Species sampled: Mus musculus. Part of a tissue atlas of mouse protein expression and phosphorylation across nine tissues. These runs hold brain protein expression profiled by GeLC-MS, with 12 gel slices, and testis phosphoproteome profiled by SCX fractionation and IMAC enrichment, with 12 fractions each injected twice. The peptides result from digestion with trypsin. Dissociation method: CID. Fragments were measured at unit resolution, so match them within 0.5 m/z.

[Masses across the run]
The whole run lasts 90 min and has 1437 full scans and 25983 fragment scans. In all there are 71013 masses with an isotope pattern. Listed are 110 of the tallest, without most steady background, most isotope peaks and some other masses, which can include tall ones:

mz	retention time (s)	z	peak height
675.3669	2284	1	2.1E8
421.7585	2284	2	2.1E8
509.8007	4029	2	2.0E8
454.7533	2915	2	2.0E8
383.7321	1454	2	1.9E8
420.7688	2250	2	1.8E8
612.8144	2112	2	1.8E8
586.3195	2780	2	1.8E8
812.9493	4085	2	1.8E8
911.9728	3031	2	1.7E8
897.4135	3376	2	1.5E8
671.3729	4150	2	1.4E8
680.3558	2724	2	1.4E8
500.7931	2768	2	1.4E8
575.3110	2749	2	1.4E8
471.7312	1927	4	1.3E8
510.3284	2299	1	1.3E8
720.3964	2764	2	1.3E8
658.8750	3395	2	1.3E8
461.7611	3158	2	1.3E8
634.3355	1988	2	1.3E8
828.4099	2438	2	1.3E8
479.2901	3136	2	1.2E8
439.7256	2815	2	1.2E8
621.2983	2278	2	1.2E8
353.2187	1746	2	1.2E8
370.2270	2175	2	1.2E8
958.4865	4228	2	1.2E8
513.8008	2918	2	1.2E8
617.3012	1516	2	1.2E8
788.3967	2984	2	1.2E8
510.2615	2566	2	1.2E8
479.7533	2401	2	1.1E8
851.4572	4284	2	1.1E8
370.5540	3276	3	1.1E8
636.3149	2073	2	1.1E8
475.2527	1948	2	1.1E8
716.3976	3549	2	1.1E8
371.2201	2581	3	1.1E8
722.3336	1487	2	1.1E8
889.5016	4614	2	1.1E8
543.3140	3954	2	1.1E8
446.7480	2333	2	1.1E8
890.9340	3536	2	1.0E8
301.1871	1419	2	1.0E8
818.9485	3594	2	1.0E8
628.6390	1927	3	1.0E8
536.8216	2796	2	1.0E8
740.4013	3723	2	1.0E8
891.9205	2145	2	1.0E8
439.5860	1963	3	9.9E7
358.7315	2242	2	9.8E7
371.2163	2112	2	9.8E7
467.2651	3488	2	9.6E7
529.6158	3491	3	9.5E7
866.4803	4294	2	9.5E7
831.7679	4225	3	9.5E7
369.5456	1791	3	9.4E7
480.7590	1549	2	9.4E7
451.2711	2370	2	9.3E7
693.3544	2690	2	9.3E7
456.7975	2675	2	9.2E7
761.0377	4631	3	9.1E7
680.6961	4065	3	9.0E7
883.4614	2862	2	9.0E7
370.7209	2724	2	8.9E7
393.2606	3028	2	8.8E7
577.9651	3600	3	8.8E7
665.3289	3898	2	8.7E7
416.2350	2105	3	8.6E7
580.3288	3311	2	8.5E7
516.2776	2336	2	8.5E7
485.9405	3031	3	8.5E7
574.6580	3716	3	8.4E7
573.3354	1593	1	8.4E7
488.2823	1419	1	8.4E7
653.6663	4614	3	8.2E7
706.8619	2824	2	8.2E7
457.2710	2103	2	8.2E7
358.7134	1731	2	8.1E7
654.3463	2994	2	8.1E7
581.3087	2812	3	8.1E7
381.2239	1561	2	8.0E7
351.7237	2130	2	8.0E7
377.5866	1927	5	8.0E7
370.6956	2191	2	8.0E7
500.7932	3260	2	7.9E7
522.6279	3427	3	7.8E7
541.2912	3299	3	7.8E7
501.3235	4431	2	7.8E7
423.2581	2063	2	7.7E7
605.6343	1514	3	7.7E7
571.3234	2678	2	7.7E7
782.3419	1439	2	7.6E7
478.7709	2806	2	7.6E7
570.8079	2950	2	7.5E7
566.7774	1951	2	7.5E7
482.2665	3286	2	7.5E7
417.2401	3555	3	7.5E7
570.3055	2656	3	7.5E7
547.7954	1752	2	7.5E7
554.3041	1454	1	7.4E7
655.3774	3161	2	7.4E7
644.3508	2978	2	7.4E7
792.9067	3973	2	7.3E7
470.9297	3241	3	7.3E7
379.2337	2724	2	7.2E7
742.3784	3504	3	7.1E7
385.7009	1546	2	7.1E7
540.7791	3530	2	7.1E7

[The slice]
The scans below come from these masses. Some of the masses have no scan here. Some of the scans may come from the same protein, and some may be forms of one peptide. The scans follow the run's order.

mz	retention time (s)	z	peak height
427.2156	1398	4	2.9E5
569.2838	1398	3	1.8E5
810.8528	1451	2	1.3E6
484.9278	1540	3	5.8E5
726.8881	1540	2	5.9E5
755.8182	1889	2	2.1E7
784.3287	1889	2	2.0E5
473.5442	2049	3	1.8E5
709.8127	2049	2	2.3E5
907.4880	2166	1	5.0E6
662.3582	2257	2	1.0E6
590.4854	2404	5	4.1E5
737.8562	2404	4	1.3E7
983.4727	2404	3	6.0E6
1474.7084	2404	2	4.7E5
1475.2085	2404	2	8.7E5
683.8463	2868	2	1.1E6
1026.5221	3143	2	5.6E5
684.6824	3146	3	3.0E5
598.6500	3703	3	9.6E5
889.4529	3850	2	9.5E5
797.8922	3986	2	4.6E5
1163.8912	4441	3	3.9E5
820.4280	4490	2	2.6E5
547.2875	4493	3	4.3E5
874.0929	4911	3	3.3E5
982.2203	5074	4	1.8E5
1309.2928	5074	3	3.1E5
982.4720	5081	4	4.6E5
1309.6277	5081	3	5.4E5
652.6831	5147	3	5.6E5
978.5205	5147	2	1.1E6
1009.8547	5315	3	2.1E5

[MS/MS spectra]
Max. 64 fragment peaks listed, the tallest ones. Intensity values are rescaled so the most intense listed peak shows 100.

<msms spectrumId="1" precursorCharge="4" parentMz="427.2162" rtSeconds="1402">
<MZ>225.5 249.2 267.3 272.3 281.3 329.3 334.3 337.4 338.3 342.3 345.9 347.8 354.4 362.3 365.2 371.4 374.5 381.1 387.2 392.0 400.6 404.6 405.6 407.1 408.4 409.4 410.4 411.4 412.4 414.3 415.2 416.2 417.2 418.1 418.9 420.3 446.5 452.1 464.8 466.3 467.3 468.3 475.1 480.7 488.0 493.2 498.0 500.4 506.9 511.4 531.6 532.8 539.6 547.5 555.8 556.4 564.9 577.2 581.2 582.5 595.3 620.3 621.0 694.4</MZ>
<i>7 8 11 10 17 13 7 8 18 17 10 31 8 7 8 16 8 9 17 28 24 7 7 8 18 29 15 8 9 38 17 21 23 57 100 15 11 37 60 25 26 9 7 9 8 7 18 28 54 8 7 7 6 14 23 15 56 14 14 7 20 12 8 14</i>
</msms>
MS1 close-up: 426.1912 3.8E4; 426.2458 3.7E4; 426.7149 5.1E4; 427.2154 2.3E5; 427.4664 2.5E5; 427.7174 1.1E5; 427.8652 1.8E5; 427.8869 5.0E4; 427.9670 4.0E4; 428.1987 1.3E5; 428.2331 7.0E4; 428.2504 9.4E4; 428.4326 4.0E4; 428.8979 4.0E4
Matched peaks:
* 347.8 = y5++
* 354.4 = b6++
* 414.3 = b11+++
* 452.1 = y11+++
* 464.8 = y7++
* 467.3 = y3
* 468.3 = y3 M+1
* 500.4 = y8++
* 506.9 = b9++
* 564.9 = y9++
* 595.3 = y4
* 694.4 = y5
Plausible peptides: {"KHSPQEAPHVQYER": "confident"}

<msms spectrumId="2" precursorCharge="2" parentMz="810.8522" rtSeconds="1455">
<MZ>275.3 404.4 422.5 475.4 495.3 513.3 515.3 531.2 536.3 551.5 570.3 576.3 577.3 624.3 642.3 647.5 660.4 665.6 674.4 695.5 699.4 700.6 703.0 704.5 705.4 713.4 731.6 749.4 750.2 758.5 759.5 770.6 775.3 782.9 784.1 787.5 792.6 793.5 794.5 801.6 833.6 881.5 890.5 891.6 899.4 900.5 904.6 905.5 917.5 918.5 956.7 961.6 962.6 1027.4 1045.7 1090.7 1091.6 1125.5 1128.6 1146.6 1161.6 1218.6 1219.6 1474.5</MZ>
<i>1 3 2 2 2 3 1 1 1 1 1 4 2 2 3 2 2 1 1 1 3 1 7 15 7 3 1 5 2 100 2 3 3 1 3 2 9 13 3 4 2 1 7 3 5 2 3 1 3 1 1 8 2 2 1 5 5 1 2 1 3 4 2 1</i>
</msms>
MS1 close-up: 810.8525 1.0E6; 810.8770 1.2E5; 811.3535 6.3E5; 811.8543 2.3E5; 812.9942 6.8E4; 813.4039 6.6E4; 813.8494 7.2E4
Matched peaks:
* 513.3 = y4-H2O
* 576.3 = b5
* 577.3 = b5 M+1
* 642.3 = y5-NH3
* 703.0 = y11++
* 770.6 = y6-NH3
* 899.4 = y7-NH3
* 900.5 = y7-NH3 M+1
* 1090.7 = b9
* 1218.6 = b10
* 1219.6 = b10 M+1
Plausible peptides: {"TDTEEEEQQQQQK": "probable"}

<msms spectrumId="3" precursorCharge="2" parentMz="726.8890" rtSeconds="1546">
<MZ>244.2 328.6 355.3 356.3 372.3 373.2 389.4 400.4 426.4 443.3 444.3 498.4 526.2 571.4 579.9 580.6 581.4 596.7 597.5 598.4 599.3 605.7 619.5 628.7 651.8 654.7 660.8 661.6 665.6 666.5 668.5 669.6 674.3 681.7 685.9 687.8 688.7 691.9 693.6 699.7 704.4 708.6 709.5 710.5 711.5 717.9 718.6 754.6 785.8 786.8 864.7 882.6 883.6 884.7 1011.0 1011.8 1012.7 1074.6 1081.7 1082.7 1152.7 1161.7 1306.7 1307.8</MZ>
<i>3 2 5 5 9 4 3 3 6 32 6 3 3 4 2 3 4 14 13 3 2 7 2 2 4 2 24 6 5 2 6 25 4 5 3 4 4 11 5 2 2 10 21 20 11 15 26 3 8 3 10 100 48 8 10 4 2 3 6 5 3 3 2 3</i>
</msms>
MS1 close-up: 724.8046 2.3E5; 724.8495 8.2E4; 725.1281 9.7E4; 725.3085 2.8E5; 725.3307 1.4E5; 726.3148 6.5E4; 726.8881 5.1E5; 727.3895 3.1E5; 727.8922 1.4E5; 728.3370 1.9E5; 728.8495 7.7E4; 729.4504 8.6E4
Matched peaks:
* 244.2 = b2
* 355.3 = b3-NH3
* 372.3 = b3
* 389.4 = y3
* 426.4 = b4-NH3
* 443.3 = b4
* 444.3 = b4 M+1
* 571.4 = b5
* 596.7 = y11-H2O++
* 660.8 = y12-H2O++
* 668.5 = b6
* 669.6 = y12++
* 717.9 = precursor-H2O++
* 864.7 = y8-H2O
* 882.6 = y8
* 883.6 = y8 M+1
* 1081.7 = y10
* 1082.7 = y10 M+1
* 1306.7 = b12
Plausible peptides: {"DQQAKPPPTTLEK": "confident"}

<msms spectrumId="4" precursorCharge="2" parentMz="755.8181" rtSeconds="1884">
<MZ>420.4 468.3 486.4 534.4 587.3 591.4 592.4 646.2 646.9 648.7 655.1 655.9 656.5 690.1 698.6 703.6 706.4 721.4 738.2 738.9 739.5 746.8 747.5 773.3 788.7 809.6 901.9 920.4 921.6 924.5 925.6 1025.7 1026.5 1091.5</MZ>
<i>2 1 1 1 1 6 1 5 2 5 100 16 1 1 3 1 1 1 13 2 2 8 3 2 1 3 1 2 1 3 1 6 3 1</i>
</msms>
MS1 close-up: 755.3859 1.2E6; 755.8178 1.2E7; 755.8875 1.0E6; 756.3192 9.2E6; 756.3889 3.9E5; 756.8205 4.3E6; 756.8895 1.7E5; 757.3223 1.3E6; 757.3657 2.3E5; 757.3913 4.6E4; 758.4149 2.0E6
Matched peaks:
* 420.4 = y4
* 591.4 = y6
* 592.4 = y6 M+1
* 655.1 = y13++
* 698.6 = y14++
* 738.2 = y7
* 746.8 = precursor-H2O++
* 809.6 = y8
* 920.4 = b9
* 921.6 = b9 M+1
* 924.5 = y9
* 925.6 = y9 M+1
* 1025.7 = y10
* 1026.5 = y10 M+1
Plausible peptides: {"DSPGETDAFGNSEGK": "confident"}

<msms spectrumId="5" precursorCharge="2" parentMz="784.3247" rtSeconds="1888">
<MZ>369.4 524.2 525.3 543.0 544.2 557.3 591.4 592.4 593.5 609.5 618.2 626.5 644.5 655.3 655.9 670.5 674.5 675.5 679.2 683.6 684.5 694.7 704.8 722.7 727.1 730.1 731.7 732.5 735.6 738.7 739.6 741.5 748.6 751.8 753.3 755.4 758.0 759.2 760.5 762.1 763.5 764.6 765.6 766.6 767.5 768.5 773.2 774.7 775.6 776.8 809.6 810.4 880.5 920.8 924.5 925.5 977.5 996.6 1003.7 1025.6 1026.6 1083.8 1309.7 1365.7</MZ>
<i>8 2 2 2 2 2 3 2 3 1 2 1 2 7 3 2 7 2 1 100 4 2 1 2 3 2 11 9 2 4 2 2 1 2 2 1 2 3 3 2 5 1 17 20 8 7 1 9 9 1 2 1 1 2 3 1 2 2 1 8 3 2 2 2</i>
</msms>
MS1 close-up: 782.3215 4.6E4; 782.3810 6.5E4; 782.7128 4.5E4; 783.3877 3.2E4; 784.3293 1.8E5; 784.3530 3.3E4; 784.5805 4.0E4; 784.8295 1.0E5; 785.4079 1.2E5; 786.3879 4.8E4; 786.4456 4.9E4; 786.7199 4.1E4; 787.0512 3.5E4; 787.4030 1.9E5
Relative to scan 4, this peptide measures about 57.01 Da heavier. The peaks in common include scan 4's y6, y8, y9 and y10. Shifted by that mass, divided by the ion's charge: that scan's b9 to 977.5, y13++ to 683.6, y14++ to 727.1.
Matched peaks:
* 591.4 = y6
* 683.6 = y13++
* 727.1 = y14++
* 741.5 = b7-H2O
* 809.6 = y8
* 810.4 = y8 M+1
* 924.5 = y9
* 925.5 = y9 M+1
* 977.5 = b9
* 1025.6 = y10
* 1026.6 = y10 M+1
Plausible peptides: {"DSPGE[Carbamidomethyl]TDAFGNSEGK": "likely"}

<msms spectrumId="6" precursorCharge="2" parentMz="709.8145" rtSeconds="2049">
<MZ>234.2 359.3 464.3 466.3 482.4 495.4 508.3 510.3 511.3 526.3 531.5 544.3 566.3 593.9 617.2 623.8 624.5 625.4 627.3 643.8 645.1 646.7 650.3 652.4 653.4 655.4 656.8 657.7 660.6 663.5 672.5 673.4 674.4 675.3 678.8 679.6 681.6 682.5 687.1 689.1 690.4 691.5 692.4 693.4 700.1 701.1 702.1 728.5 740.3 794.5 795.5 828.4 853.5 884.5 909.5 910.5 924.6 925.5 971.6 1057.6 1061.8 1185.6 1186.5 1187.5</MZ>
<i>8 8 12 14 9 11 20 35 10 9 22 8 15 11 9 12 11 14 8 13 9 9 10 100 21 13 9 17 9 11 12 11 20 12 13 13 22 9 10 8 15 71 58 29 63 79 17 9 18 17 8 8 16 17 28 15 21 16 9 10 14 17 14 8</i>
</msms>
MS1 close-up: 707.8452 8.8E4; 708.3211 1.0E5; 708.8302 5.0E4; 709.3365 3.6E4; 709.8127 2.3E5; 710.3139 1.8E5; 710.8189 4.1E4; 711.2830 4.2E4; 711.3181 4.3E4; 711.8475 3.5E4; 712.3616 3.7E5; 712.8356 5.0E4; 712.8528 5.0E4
Matched peaks:
* 234.2 = y2
* 495.4 = b5
* 510.3 = y4
* 511.3 = y4 M+1
* 531.5 = y9++
* 566.3 = b6
* 625.4 = y5
* 652.4 = y12++
* 701.1 = precursor-H2O++
* 740.3 = y6
* 794.5 = b8
* 795.5 = b8 M+1
* 853.5 = y7
* 909.5 = b9
* 910.5 = b9 M+1
* 924.6 = y8
* 925.5 = y8 M+1
* 1185.6 = b11
* 1186.5 = b11 M+1
Plausible peptides: {"N[Deamidated]GGQHAIDDFESK": "confident"}

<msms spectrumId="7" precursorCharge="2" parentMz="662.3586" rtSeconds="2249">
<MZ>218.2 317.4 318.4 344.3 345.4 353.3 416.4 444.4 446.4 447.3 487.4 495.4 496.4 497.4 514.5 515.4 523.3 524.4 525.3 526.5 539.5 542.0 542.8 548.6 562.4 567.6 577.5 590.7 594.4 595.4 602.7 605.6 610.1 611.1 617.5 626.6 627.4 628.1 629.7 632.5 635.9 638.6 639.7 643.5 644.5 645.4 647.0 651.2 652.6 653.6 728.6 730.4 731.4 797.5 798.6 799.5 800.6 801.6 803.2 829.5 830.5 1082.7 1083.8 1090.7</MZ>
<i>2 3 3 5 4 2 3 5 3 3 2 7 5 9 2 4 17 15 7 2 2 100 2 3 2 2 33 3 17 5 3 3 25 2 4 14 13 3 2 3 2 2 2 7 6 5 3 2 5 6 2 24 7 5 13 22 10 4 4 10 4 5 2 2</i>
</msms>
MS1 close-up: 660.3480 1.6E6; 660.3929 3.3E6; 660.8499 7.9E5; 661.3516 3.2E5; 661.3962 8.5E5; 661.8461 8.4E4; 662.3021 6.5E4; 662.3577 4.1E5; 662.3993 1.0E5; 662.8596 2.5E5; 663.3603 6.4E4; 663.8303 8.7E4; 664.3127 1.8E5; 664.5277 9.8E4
Matched peaks:
* 495.4 = b6
* 542.0 = y11++
* 562.4 = y5
* 577.5 = y12++
* 594.4 = b7
* 595.4 = b7 M+1
* 730.4 = y7
* 731.4 = y7 M+1
* 829.5 = y8
* 830.5 = y8 M+1
* 1082.7 = y11
* 1083.8 = y11 M+1
* 1090.7 = b12
Plausible peptides: {"AVAPGVVPAPC[Carbamidomethyl]ASK": "confident"}

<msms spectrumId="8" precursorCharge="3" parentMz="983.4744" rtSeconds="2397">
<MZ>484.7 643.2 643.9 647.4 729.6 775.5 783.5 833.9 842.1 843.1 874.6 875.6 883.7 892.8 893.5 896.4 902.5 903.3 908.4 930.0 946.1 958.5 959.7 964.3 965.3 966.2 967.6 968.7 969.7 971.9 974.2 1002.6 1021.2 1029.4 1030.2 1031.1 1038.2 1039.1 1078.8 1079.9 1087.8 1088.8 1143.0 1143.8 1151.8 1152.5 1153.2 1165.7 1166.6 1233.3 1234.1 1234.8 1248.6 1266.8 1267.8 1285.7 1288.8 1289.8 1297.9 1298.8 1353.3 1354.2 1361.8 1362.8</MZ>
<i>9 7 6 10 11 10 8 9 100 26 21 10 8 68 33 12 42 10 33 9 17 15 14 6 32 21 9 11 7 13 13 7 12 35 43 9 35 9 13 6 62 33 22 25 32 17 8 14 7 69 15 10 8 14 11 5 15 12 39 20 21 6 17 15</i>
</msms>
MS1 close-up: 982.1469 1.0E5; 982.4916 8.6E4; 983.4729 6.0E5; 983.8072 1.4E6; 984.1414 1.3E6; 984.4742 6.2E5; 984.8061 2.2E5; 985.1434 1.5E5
Matched peaks:
* 643.2 = y12++
* 647.4 = b5
* 729.6 = y14++
* 775.5 = b6
* 783.5 = y7
* 842.1 = y16++
* 874.6 = b7
* 875.6 = b7 M+1
* 892.8 = y17++
* 908.4 = y24+++
* 946.1 = y25+++
* 968.7 = y9
* 969.7 = y9 M+1
* 974.2 = y18++
* 1002.6 = b8
* 1038.2 = y19++
* 1087.8 = y20++
* 1151.8 = y21++
* 1165.7 = b9
* 1166.6 = b9 M+1
* 1233.3 = y22++ or b22++
* 1248.6 = b10-H2O
* 1266.8 = b10
* 1267.8 = b10 M+1
* 1285.7 = y12
* 1297.9 = y23++
* 1361.8 = y24++
Plausible peptides: {"ILQEYQVQYTPQGDSDDGKGNQTVHK": "confident"}

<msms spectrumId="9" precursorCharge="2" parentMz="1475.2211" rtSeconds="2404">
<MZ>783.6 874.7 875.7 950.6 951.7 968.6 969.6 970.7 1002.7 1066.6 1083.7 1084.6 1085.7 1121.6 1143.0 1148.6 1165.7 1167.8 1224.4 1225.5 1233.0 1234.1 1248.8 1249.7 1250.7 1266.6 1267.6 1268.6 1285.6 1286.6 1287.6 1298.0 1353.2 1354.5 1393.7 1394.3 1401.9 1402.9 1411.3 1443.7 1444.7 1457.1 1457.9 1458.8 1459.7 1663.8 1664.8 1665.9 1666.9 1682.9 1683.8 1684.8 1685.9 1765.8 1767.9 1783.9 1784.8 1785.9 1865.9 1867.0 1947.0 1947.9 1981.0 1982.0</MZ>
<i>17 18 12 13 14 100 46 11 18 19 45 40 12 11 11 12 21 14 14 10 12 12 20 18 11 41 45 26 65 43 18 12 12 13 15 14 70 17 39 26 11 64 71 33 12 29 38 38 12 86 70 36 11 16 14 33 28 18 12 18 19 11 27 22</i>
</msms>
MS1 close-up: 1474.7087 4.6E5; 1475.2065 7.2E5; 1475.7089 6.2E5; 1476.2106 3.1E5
Matched peaks:
* 783.6 = y7
* 874.7 = b7
* 875.7 = b7 M+1
* 950.6 = y9-H2O
* 951.7 = y9-NH3
* 968.6 = y9
* 969.6 = y9 M+1
* 1002.7 = b8
* 1066.6 = y10-NH3
* 1083.7 = y10
* 1148.6 = b9-NH3
* 1165.7 = b9
* 1248.8 = b10-H2O
* 1266.6 = b10
* 1285.6 = y12
* 1286.6 = y12 M+1
* 1298.0 = y23++
* 1401.9 = b25++
* 1457.9 = y14
* 1458.8 = y14 M+1
* 1663.8 = b14
* 1682.9 = y16
* 1683.8 = y16 M+1
* 1765.8 = y17-H2O
* 1783.9 = y17
* 1784.8 = y17 M+1
* 1865.9 = b16
* 1867.0 = b16 M+1
* 1947.0 = y18
* 1947.9 = y18 M+1
* 1981.0 = b17
* 1982.0 = b17 M+1
Plausible peptides: {"ILQEYQVQYTPQGDSDDGKGNQTVHK selected as M+1": "probable"}

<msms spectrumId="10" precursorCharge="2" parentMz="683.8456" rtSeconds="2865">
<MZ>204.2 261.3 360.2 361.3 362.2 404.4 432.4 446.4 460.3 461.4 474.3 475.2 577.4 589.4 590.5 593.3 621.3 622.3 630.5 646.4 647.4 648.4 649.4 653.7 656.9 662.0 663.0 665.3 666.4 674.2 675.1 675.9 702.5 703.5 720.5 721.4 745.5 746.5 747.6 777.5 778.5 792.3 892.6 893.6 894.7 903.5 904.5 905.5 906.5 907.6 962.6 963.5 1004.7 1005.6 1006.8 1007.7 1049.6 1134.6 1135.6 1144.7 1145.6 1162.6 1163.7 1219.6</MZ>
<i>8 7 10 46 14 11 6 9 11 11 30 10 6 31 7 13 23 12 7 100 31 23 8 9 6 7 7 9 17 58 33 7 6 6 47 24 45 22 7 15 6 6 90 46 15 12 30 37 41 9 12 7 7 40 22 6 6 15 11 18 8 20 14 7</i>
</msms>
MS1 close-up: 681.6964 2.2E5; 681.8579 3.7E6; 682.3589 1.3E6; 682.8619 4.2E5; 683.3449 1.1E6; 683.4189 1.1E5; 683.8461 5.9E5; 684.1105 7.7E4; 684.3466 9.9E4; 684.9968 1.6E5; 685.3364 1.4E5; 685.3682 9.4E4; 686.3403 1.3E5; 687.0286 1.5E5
Matched peaks: no assignments
Plausible peptides: unassigned

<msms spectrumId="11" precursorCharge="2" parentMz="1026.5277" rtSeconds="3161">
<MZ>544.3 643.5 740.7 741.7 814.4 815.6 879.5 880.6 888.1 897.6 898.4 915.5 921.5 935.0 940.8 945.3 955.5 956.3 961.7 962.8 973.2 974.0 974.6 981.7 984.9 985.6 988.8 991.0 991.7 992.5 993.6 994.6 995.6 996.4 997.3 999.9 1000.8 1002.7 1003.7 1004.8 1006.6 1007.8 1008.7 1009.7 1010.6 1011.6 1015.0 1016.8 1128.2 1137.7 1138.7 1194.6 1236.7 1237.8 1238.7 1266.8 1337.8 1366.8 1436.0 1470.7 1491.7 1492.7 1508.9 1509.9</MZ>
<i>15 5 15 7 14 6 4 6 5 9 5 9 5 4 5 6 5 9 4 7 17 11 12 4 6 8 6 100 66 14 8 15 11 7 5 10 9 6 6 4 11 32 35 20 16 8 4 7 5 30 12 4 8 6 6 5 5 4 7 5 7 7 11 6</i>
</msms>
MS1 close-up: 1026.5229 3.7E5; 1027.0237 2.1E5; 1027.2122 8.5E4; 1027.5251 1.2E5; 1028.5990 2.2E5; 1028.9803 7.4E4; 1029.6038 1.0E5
Matched peaks:
* 544.3 = y5
* 643.5 = y6
* 814.4 = y8
* 815.6 = y8 M+1
* 897.6 = b9-H2O
* 915.5 = b9
* 1006.6 = y10-H2O
* 1137.7 = y11
* 1138.7 = y11 M+1
* 1238.7 = b12
* 1337.8 = y13
* 1508.9 = b15
* 1509.9 = b15 M+1
Plausible peptides: {"GPEDSQTTVLPIGNVPASNR": "probable"}

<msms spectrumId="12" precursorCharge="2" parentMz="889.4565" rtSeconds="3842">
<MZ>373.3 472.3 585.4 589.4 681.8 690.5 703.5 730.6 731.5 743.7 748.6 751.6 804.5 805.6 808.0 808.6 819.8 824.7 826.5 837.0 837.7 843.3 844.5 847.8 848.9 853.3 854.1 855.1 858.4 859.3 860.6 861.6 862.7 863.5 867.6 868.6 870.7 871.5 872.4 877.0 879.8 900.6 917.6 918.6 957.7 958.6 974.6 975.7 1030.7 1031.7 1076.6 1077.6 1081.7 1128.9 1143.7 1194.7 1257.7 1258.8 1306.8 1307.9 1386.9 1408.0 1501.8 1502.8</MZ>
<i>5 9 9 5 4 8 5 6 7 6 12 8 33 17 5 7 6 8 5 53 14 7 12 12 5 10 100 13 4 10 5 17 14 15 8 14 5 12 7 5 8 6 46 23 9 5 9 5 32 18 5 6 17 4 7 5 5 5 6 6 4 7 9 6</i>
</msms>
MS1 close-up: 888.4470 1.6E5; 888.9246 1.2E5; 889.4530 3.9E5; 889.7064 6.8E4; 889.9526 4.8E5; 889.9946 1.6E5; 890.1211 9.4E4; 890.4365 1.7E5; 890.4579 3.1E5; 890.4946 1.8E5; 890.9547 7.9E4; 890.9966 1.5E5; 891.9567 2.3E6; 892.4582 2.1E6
Matched peaks:
* 589.4 = y5
* 690.5 = y6
* 731.5 = b6-NH3
* 748.6 = b6
* 751.6 = y13++
* 804.5 = y7
* 805.6 = y7 M+1
* 808.0 = y14++
* 844.5 = b7-NH3
* 861.6 = b7
* 900.6 = y8-NH3
* 917.6 = y8
* 918.6 = y8 M+1
* 957.7 = b8-NH3
* 958.6 = b8-NH3 M+1
* 974.6 = b8
* 975.7 = b8 M+1
* 1030.7 = y9
* 1031.7 = y9 M+1
* 1143.7 = y10
* 1257.7 = y11
* 1386.9 = y12
* 1501.8 = y13
* 1502.8 = y13 M+1
Plausible peptides: {"YIN[Deamidated]ENLIINTDELGR": "likely", "YINEN[Deamidated]LIINTDELGR": "unlikely"}

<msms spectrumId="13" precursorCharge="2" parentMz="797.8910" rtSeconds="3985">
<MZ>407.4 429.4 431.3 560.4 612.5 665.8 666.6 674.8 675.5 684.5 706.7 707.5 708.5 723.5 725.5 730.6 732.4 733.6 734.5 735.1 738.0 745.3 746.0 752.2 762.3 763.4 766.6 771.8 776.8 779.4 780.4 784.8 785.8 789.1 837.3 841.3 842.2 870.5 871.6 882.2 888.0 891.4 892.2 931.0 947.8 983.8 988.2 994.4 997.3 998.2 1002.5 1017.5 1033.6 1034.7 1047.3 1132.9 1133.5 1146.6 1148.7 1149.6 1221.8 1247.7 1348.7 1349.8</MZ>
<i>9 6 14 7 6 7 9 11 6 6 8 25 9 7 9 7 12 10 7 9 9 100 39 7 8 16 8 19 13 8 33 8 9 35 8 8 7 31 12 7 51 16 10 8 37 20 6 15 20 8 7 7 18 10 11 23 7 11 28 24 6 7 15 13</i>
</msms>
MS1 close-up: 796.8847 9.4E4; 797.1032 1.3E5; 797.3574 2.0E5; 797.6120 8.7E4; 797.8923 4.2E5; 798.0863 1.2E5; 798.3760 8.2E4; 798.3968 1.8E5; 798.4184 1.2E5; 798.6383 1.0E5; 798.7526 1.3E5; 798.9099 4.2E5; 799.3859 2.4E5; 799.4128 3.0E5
Matched peaks:
* 429.4 = b4-H2O
* 431.3 = y4
* 560.4 = y5
* 674.8 = y11++
* 707.5 = y6
* 708.5 = y6 M+1
* 725.5 = b6
* 789.1 = precursor-H2O++
* 870.5 = y7
* 871.6 = y7 M+1
* 1017.5 = b8-H2O
* 1033.6 = y8
* 1034.7 = y8 M+1
* 1146.6 = b9-H2O
* 1148.7 = y9
* 1149.6 = y9 M+1
* 1221.8 = b10
* 1247.7 = y10
* 1348.7 = y11
* 1349.8 = y11 M+1
Plausible peptides: {"VFTVDYYFEGVQK": "confident"}

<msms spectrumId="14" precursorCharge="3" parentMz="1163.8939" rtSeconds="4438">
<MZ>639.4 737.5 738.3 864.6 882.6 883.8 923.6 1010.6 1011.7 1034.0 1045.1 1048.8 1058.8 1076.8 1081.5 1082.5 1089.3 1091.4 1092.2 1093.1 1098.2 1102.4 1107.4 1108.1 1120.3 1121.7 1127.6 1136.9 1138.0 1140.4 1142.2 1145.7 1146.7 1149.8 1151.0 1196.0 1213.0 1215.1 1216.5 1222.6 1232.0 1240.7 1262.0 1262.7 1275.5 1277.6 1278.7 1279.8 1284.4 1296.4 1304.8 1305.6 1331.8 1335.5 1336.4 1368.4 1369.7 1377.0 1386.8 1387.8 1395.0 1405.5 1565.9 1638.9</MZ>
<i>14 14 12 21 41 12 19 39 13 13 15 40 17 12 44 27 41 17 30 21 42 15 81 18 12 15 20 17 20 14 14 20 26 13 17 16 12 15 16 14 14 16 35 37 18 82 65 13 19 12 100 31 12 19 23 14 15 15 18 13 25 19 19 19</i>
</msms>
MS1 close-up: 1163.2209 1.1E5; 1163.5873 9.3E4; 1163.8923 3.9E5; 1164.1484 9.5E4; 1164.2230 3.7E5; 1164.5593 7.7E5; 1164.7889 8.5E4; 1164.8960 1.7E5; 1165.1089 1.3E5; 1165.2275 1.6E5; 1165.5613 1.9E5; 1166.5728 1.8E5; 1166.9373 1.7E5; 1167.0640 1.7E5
Matched peaks:
* 639.4 = y11++
* 737.5 = y6
* 864.6 = b9-H2O
* 882.6 = b9
* 883.8 = b9 M+1
* 923.6 = y7
* 1010.6 = y8
* 1011.7 = y8 M+1
* 1048.8 = y18++
* 1081.5 = y9
* 1082.5 = y9 M+1
* 1092.2 = y19++
* 1098.2 = b22-H2O++
* 1107.4 = b22++
* 1146.7 = b23-H2O++
* 1213.0 = y22++
* 1240.7 = b25++
* 1277.6 = y11
* 1278.7 = y11 M+1
* 1284.4 = b26++
* 1304.8 = y24++
* 1368.4 = b27-H2O++
* 1395.0 = b15
* 1638.9 = b17
Plausible peptides: {"GSSLSIHSLPSGPSSPFSTEEQPVASWAQSFER": "probable"}

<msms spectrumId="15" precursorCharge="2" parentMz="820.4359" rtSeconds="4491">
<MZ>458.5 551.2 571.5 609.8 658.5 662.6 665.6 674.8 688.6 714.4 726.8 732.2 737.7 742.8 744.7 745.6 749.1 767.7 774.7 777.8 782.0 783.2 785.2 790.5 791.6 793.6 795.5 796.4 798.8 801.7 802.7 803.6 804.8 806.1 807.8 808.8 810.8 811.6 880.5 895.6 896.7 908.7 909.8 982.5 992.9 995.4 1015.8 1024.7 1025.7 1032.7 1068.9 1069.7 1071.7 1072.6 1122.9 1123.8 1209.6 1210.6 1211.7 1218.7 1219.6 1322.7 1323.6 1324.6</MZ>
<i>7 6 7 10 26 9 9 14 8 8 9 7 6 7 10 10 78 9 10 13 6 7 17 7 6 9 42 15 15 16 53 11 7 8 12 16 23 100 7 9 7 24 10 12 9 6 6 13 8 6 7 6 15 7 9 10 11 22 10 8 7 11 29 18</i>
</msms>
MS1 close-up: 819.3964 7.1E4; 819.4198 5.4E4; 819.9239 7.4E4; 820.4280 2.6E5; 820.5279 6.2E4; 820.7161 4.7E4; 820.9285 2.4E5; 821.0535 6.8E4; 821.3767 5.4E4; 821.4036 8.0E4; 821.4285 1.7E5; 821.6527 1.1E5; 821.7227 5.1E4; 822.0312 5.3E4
Matched peaks:
* 458.5 = y4
* 551.2 = b4-H2O
* 571.5 = y5
* 609.8 = y10++
* 658.5 = y6
* 714.4 = b5-H2O
* 732.2 = b5
* 795.5 = y7
* 796.4 = y7 M+1
* 811.6 = precursor-H2O++
* 908.7 = y8
* 909.8 = y8 M+1
* 982.5 = b7
* 1071.7 = y9
* 1072.6 = y9 M+1
* 1218.7 = y10
* 1219.6 = y10 M+1
Plausible peptides: {"EYEFYLHSLLGLR": "probable"}

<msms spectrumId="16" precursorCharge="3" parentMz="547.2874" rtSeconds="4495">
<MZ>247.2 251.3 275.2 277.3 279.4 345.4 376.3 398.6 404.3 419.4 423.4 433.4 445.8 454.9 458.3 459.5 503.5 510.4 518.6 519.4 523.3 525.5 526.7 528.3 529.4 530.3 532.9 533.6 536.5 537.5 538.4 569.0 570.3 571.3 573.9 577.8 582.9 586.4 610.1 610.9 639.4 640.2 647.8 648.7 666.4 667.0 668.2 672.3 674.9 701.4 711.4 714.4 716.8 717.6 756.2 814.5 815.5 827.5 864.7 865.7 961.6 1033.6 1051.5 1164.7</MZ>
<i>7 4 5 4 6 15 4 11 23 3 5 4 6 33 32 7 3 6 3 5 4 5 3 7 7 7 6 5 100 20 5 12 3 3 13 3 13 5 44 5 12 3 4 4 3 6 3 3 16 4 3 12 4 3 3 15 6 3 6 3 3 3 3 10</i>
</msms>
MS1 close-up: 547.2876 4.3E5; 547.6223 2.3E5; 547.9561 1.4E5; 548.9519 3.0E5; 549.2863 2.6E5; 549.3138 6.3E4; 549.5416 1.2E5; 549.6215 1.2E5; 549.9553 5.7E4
Same neutral mass as scan 15, at another charge and at about the same time. Recurring here: that scan's y4, y5 and y10++.
Matched peaks:
* 275.2 = b2-H2O
* 345.4 = y3
* 398.6 = y7++
* 404.3 = b3-H2O
* 423.4 = b6++
* 454.9 = y8++
* 458.3 = y4
* 459.5 = y4 M+1
* 536.5 = y9++
* 569.0 = b4
* 571.3 = y5
* 582.9 = b9-H2O++
* 610.1 = y10++
* 639.4 = b10-H2O++
* 674.9 = y11++
* 714.4 = b5-H2O
* 1164.7 = b9-H2O
Plausible peptides: {"EYEFYLHSLLGLR": "confident"}

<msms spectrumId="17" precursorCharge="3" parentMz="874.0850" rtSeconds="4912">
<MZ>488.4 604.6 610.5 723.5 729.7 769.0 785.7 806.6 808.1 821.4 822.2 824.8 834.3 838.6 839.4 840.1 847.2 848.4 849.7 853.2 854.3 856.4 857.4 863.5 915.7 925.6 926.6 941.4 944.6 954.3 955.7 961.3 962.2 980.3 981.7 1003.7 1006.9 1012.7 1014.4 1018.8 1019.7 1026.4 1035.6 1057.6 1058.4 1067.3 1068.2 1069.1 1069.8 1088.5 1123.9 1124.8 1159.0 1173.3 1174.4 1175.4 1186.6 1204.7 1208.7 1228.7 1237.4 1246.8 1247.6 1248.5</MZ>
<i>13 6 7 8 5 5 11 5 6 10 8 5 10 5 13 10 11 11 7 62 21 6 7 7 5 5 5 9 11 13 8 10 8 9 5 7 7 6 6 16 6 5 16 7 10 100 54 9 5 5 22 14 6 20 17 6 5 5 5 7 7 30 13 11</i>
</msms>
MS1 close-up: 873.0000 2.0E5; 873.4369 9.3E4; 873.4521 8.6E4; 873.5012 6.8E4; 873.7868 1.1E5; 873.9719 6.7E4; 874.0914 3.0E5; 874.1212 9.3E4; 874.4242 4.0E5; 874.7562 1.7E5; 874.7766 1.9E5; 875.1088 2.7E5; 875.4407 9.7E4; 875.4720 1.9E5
Matched peaks:
* 488.4 = b4
* 821.4 = y7-H2O
* 834.3 = b14++
* 839.4 = y7
* 954.3 = y8
* 955.7 = b16++
* 961.3 = y16++
* 1018.8 = y17++
* 1067.3 = y9
* 1068.2 = y9 M+1
* 1123.9 = y19++
* 1173.3 = y20++
* 1186.6 = y10-H2O
* 1204.7 = y10
* 1246.8 = y21++
Plausible peptides: {"KFVIPDFM[Oxidation]SFTSHIDELYESAK": "probable"}

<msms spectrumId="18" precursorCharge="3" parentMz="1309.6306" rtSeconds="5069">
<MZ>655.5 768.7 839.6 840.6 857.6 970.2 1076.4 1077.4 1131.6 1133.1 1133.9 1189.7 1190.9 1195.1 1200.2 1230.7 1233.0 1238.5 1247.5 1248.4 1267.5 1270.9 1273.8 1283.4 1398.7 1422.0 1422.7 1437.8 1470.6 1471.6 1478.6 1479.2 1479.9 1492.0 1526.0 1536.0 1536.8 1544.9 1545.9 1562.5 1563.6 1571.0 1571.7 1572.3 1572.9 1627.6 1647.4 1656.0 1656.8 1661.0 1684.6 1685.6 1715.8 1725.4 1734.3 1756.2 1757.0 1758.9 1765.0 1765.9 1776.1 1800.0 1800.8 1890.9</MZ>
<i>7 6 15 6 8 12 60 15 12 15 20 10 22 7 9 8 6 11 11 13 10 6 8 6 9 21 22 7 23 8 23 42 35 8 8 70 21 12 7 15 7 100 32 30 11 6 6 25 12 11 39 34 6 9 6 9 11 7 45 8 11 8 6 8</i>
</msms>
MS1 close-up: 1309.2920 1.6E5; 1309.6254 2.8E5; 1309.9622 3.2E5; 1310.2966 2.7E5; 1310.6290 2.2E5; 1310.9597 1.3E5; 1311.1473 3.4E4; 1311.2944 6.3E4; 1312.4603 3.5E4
Matched peaks:
* 655.5 = b7-H2O
* 768.7 = b8-H2O
* 839.6 = y7
* 840.6 = y7 M+1
* 857.6 = b9
* 970.2 = y17++
* 1076.4 = y19++
* 1131.6 = y9
* 1133.9 = y20++
* 1230.7 = y10
* 1238.5 = y34+++ or y22-H2O++
* 1247.5 = y22++
* 1398.7 = b27++
* 1422.0 = y25++
* 1479.2 = y26++
* 1536.0 = y27++
* 1544.9 = b29++
* 1571.0 = y28++
* 1647.4 = y30-H2O++
* 1656.8 = y30++
* 1684.6 = y31++
* 1758.9 = b17-H2O
* 1765.0 = y32++
* 1890.9 = b35++
Plausible peptides: {"LTLAC[Carbamidomethyl]GGIALNSFDDLN[Deamidated]PDC[Carbamidomethyl]LGHAGLVYEYTLGEEK": "unlikely", "LTLAC[Carbamidomethyl]GGIALN[Deamidated]SFDDLNPDC[Carbamidomethyl]LGHAGLVYEYTLGEEK": "unlikely"}

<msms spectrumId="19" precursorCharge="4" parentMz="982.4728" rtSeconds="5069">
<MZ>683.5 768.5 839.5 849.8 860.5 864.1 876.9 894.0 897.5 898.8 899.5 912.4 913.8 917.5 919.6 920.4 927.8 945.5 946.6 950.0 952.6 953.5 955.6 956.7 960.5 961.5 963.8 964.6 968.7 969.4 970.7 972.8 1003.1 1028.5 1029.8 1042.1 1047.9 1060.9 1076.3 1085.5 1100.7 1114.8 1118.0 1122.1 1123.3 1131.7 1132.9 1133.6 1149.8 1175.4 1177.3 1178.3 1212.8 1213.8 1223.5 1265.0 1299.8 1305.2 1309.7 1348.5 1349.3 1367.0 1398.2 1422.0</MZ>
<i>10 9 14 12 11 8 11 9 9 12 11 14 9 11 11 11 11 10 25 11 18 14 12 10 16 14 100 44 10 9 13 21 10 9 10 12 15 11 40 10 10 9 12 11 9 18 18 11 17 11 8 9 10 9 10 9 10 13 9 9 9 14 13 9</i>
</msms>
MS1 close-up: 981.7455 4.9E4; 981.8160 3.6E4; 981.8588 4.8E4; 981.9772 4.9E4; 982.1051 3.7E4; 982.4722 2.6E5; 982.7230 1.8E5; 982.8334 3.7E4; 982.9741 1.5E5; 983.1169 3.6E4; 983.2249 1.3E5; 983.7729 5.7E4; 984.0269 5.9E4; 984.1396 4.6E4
Matched peaks:
* 768.5 = b8-H2O
* 839.5 = y7
* 952.6 = b10-H2O
* 968.7 = y8
* 970.7 = b10
* 1076.3 = y19++
* 1131.7 = y9
* 1398.2 = b27++
* 1422.0 = y25++
Plausible peptides: {"LTLAC[Carbamidomethyl]GGIALNSFDDLNPDC[Carbamidomethyl]LGHAGLVYEYTLGEEK selected as M+1": "likely", "LTLAC[Carbamidomethyl]GGIALNSFDDLN[Deamidated]PDC[Carbamidomethyl]LGHAGLVYEYTLGEEK": "unlikely"}

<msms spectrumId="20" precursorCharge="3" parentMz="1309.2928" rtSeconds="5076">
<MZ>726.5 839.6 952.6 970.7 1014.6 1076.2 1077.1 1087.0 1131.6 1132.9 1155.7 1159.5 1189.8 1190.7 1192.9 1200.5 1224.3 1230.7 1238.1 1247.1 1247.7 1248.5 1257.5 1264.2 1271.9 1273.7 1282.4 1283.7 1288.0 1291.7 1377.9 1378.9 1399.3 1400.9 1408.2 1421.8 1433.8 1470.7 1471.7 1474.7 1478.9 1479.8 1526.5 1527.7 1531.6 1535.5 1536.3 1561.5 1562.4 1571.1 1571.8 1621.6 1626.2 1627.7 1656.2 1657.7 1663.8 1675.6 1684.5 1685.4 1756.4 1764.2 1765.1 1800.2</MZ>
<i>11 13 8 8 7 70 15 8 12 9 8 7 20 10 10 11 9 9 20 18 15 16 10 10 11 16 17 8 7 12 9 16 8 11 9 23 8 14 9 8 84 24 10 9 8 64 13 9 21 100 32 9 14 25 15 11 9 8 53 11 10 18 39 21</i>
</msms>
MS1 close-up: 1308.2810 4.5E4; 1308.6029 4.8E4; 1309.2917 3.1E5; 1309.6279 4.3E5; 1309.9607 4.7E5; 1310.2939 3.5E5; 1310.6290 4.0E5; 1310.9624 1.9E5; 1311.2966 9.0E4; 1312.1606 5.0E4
Matched peaks:
* 952.6 = b10-H2O
* 970.7 = b10
* 1076.2 = y19++
* 1131.6 = y9
* 1132.9 = y20++
* 1159.5 = b22++
* 1189.8 = y21++
* 1200.5 = y33+++
* 1230.7 = y10
* 1238.1 = y34+++ or y22-H2O++
* 1247.1 = y22++
* 1271.9 = y35+++
* 1400.9 = y12
* 1421.8 = y25++
* 1433.8 = b14
* 1478.9 = y26++
* 1531.6 = b15-NH3
* 1535.5 = y27++
* 1571.1 = y28++
* 1626.2 = b30++
* 1627.7 = y29++
* 1656.2 = y30++
* 1684.5 = y31++
* 1800.2 = y33++
Plausible peptides: {"LTLAC[Carbamidomethyl]GGIALNSFDDLNPDC[Carbamidomethyl]LGHAGLVYEYTLGEEK": "confident"}

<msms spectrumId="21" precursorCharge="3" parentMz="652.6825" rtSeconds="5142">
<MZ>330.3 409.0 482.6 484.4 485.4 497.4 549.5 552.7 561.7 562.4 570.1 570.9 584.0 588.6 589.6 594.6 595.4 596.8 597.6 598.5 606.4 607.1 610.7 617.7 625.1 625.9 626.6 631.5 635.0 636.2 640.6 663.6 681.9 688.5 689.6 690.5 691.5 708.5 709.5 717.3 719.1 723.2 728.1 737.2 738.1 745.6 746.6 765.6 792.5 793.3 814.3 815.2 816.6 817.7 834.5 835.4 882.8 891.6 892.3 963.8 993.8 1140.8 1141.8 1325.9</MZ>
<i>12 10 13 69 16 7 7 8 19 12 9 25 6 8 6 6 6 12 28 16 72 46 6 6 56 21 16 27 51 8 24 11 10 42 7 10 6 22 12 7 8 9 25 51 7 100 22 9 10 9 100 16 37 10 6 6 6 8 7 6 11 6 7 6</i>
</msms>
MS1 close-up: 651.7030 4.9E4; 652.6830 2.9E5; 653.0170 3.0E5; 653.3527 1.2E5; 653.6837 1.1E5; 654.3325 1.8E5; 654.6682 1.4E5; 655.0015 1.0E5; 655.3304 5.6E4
Matched peaks:
* 330.3 = b4
* 409.0 = y8++
* 482.6 = y9++
* 484.4 = y4
* 485.4 = y4 M+1
* 497.4 = b11++
* 570.9 = b12++
* 596.8 = y11++
* 597.6 = b13-H2O++
* 606.4 = b13++
* 625.1 = y12++
* 631.5 = y5
* 635.0 = b14++
* 663.6 = b15++
* 681.9 = y13++
* 688.5 = y6
* 689.6 = y6 M+1
* 690.5 = b8-H2O
* 708.5 = b8
* 709.5 = b8 M+1
* 728.1 = b16-H2O++
* 737.2 = b16++
* 745.6 = y7
* 746.6 = y7 M+1
* 765.6 = y15++
* 814.3 = y16++
* 816.6 = y8
* 817.7 = y8 M+1
* 891.6 = b19++
* 1140.8 = b12
* 1325.9 = b15
Plausible peptides: {"GGNTPPALGDLFAGGFPVLR": "confident"}

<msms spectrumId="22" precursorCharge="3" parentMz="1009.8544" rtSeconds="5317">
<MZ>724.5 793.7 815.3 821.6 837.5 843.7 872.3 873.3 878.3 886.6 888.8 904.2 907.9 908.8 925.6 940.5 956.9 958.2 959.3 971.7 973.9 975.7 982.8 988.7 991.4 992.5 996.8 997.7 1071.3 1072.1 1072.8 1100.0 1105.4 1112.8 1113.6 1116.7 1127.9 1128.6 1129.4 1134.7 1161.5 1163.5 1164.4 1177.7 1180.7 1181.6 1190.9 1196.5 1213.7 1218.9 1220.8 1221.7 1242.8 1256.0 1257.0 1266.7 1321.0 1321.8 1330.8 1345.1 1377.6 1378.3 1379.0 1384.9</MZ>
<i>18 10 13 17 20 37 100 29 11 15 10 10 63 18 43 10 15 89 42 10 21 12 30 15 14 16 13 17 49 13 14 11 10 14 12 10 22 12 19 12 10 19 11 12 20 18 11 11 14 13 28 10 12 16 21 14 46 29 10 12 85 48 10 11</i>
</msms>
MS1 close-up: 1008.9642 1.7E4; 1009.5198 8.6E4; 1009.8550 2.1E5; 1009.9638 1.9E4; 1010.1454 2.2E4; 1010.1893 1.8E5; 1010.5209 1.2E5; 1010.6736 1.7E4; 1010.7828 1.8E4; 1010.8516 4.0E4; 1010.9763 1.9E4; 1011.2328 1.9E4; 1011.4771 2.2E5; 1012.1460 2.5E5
Matched peaks:
* 815.3 = y13++
* 843.7 = y14++
* 872.3 = y15++
* 907.9 = y16++
* 958.2 = y17++
* 1071.3 = y19++
* 1213.7 = b11
* 1257.0 = y23++
* 1266.7 = b12-H2O
* 1321.0 = y24++
* 1377.6 = y25++
Plausible peptides: {"LC[Carbamidomethyl]LEADALLLTAGGN[Deamidated]LEDELREEVVQR": "possible", "LC[Carbamidomethyl]LEADALLLTAGGNLEDELREEVVQ[Deamidated]R": "unlikely", "LC[Carbamidomethyl]LEADALLLTAGGNLEDELREEVVQR selected as M+1": "unlikely"}

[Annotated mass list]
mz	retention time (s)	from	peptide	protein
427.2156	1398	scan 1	KHSPQEAPHVQYER	Cntfr
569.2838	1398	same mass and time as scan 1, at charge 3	KHSPQEAPHVQYER	Cntfr
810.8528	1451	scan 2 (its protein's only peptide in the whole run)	TDTEEEEQQQQQK	Zfp957 (rests on one peptide)
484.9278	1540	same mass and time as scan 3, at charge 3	DQQAKPPPTTLEK	Slc39a12
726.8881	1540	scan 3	DQQAKPPPTTLEK	Slc39a12
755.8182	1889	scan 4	DSPGETDAFGNSEGK	Gls
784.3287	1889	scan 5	DSPGE[Carbamidomethyl]TDAFGNSEGK (uncertain)	Gls, if the peptide is right
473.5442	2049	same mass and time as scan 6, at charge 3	N[Deamidated]GGQHAIDDFESK	Wipf3
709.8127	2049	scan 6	N[Deamidated]GGQHAIDDFESK	Wipf3
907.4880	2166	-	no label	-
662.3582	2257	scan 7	AVAPGVVPAPC[Carbamidomethyl]ASK	Cpne7
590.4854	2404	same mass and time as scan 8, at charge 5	ILQEYQVQYTPQGDSDDGKGNQTVHK	Gls
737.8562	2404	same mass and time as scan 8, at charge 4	ILQEYQVQYTPQGDSDDGKGNQTVHK	Gls
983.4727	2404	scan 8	ILQEYQVQYTPQGDSDDGKGNQTVHK	Gls
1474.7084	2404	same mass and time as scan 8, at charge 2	ILQEYQVQYTPQGDSDDGKGNQTVHK	Gls
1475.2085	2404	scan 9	ILQEYQVQYTPQGDSDDGKGNQTVHK selected as M+1	Gls
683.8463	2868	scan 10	no label	-
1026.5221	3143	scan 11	GPEDSQTTVLPIGNVPASNR	Slc39a12
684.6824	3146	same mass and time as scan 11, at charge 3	GPEDSQTTVLPIGNVPASNR	Slc39a12
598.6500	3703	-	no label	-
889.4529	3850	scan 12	YIN[Deamidated]ENLIINTDELGR (site uncertain)	Tcp1
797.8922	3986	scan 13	VFTVDYYFEGVQK	Cpne7
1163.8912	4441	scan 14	GSSLSIHSLPSGPSSPFSTEEQPVASWAQSFER	Rgs14
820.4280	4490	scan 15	EYEFYLHSLLGLR	Slc39a12
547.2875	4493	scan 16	EYEFYLHSLLGLR	Slc39a12
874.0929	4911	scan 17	KFVIPDFM[Oxidation]SFTSHIDELYESAK	Gls
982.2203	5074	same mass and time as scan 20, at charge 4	LTLAC[Carbamidomethyl]GGIALNSFDDLNPDC[Carbamidomethyl]LGHAGLVYEYTLGEEK	Cct6a
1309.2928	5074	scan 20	LTLAC[Carbamidomethyl]GGIALNSFDDLNPDC[Carbamidomethyl]LGHAGLVYEYTLGEEK	Cct6a
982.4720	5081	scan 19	LTLAC[Carbamidomethyl]GGIALNSFDDLNPDC[Carbamidomethyl]LGHAGLVYEYTLGEEK selected as M+1 (uncertain)	Cct6a, if the peptide is right
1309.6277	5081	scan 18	LTLAC[Carbamidomethyl]GGIALNSFDDLN[Deamidated]PDC[Carbamidomethyl]LGHAGLVYEYTLGEEK (only a guess)	Cct6a, if the peptide is right
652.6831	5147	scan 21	GGNTPPALGDLFAGGFPVLR	Wipf3
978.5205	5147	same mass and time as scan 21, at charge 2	GGNTPPALGDLFAGGFPVLR	Wipf3
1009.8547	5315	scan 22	LC[Carbamidomethyl]LEADALLLTAGGN[Deamidated]LEDELREEVVQR (uncertain)	Slc39a12

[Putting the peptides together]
- Scans 3, 11, 15, 16 and 22: 4 peptides of Zinc transporter ZIP12 (Slc39a12, Q5FWH7). These scans cover residues 86-112, 138-150, 354-366 and 511-530 of its 689 residues.
- Scans 4, 8, 9 and 17: 3 peptides of Glutaminase kidney isoform, mitochondrial (Gls, D3Z7P3). These scans cover residues 112-126, 223-244 and 643-668 of its 674 residues. Scan 5 may belong here too.
- Scans 6 and 21: 2 peptides of WAS/WASL-interacting protein family member 3 (Wipf3, P0C7L0). These scans cover residues 103-122 and 410-422 of its 485 residues.
- Scans 7 and 13: 2 peptides of Copine-7 (Cpne7, Q0VE82). These scans cover residues 8-21 and 74-86 of its 557 residues.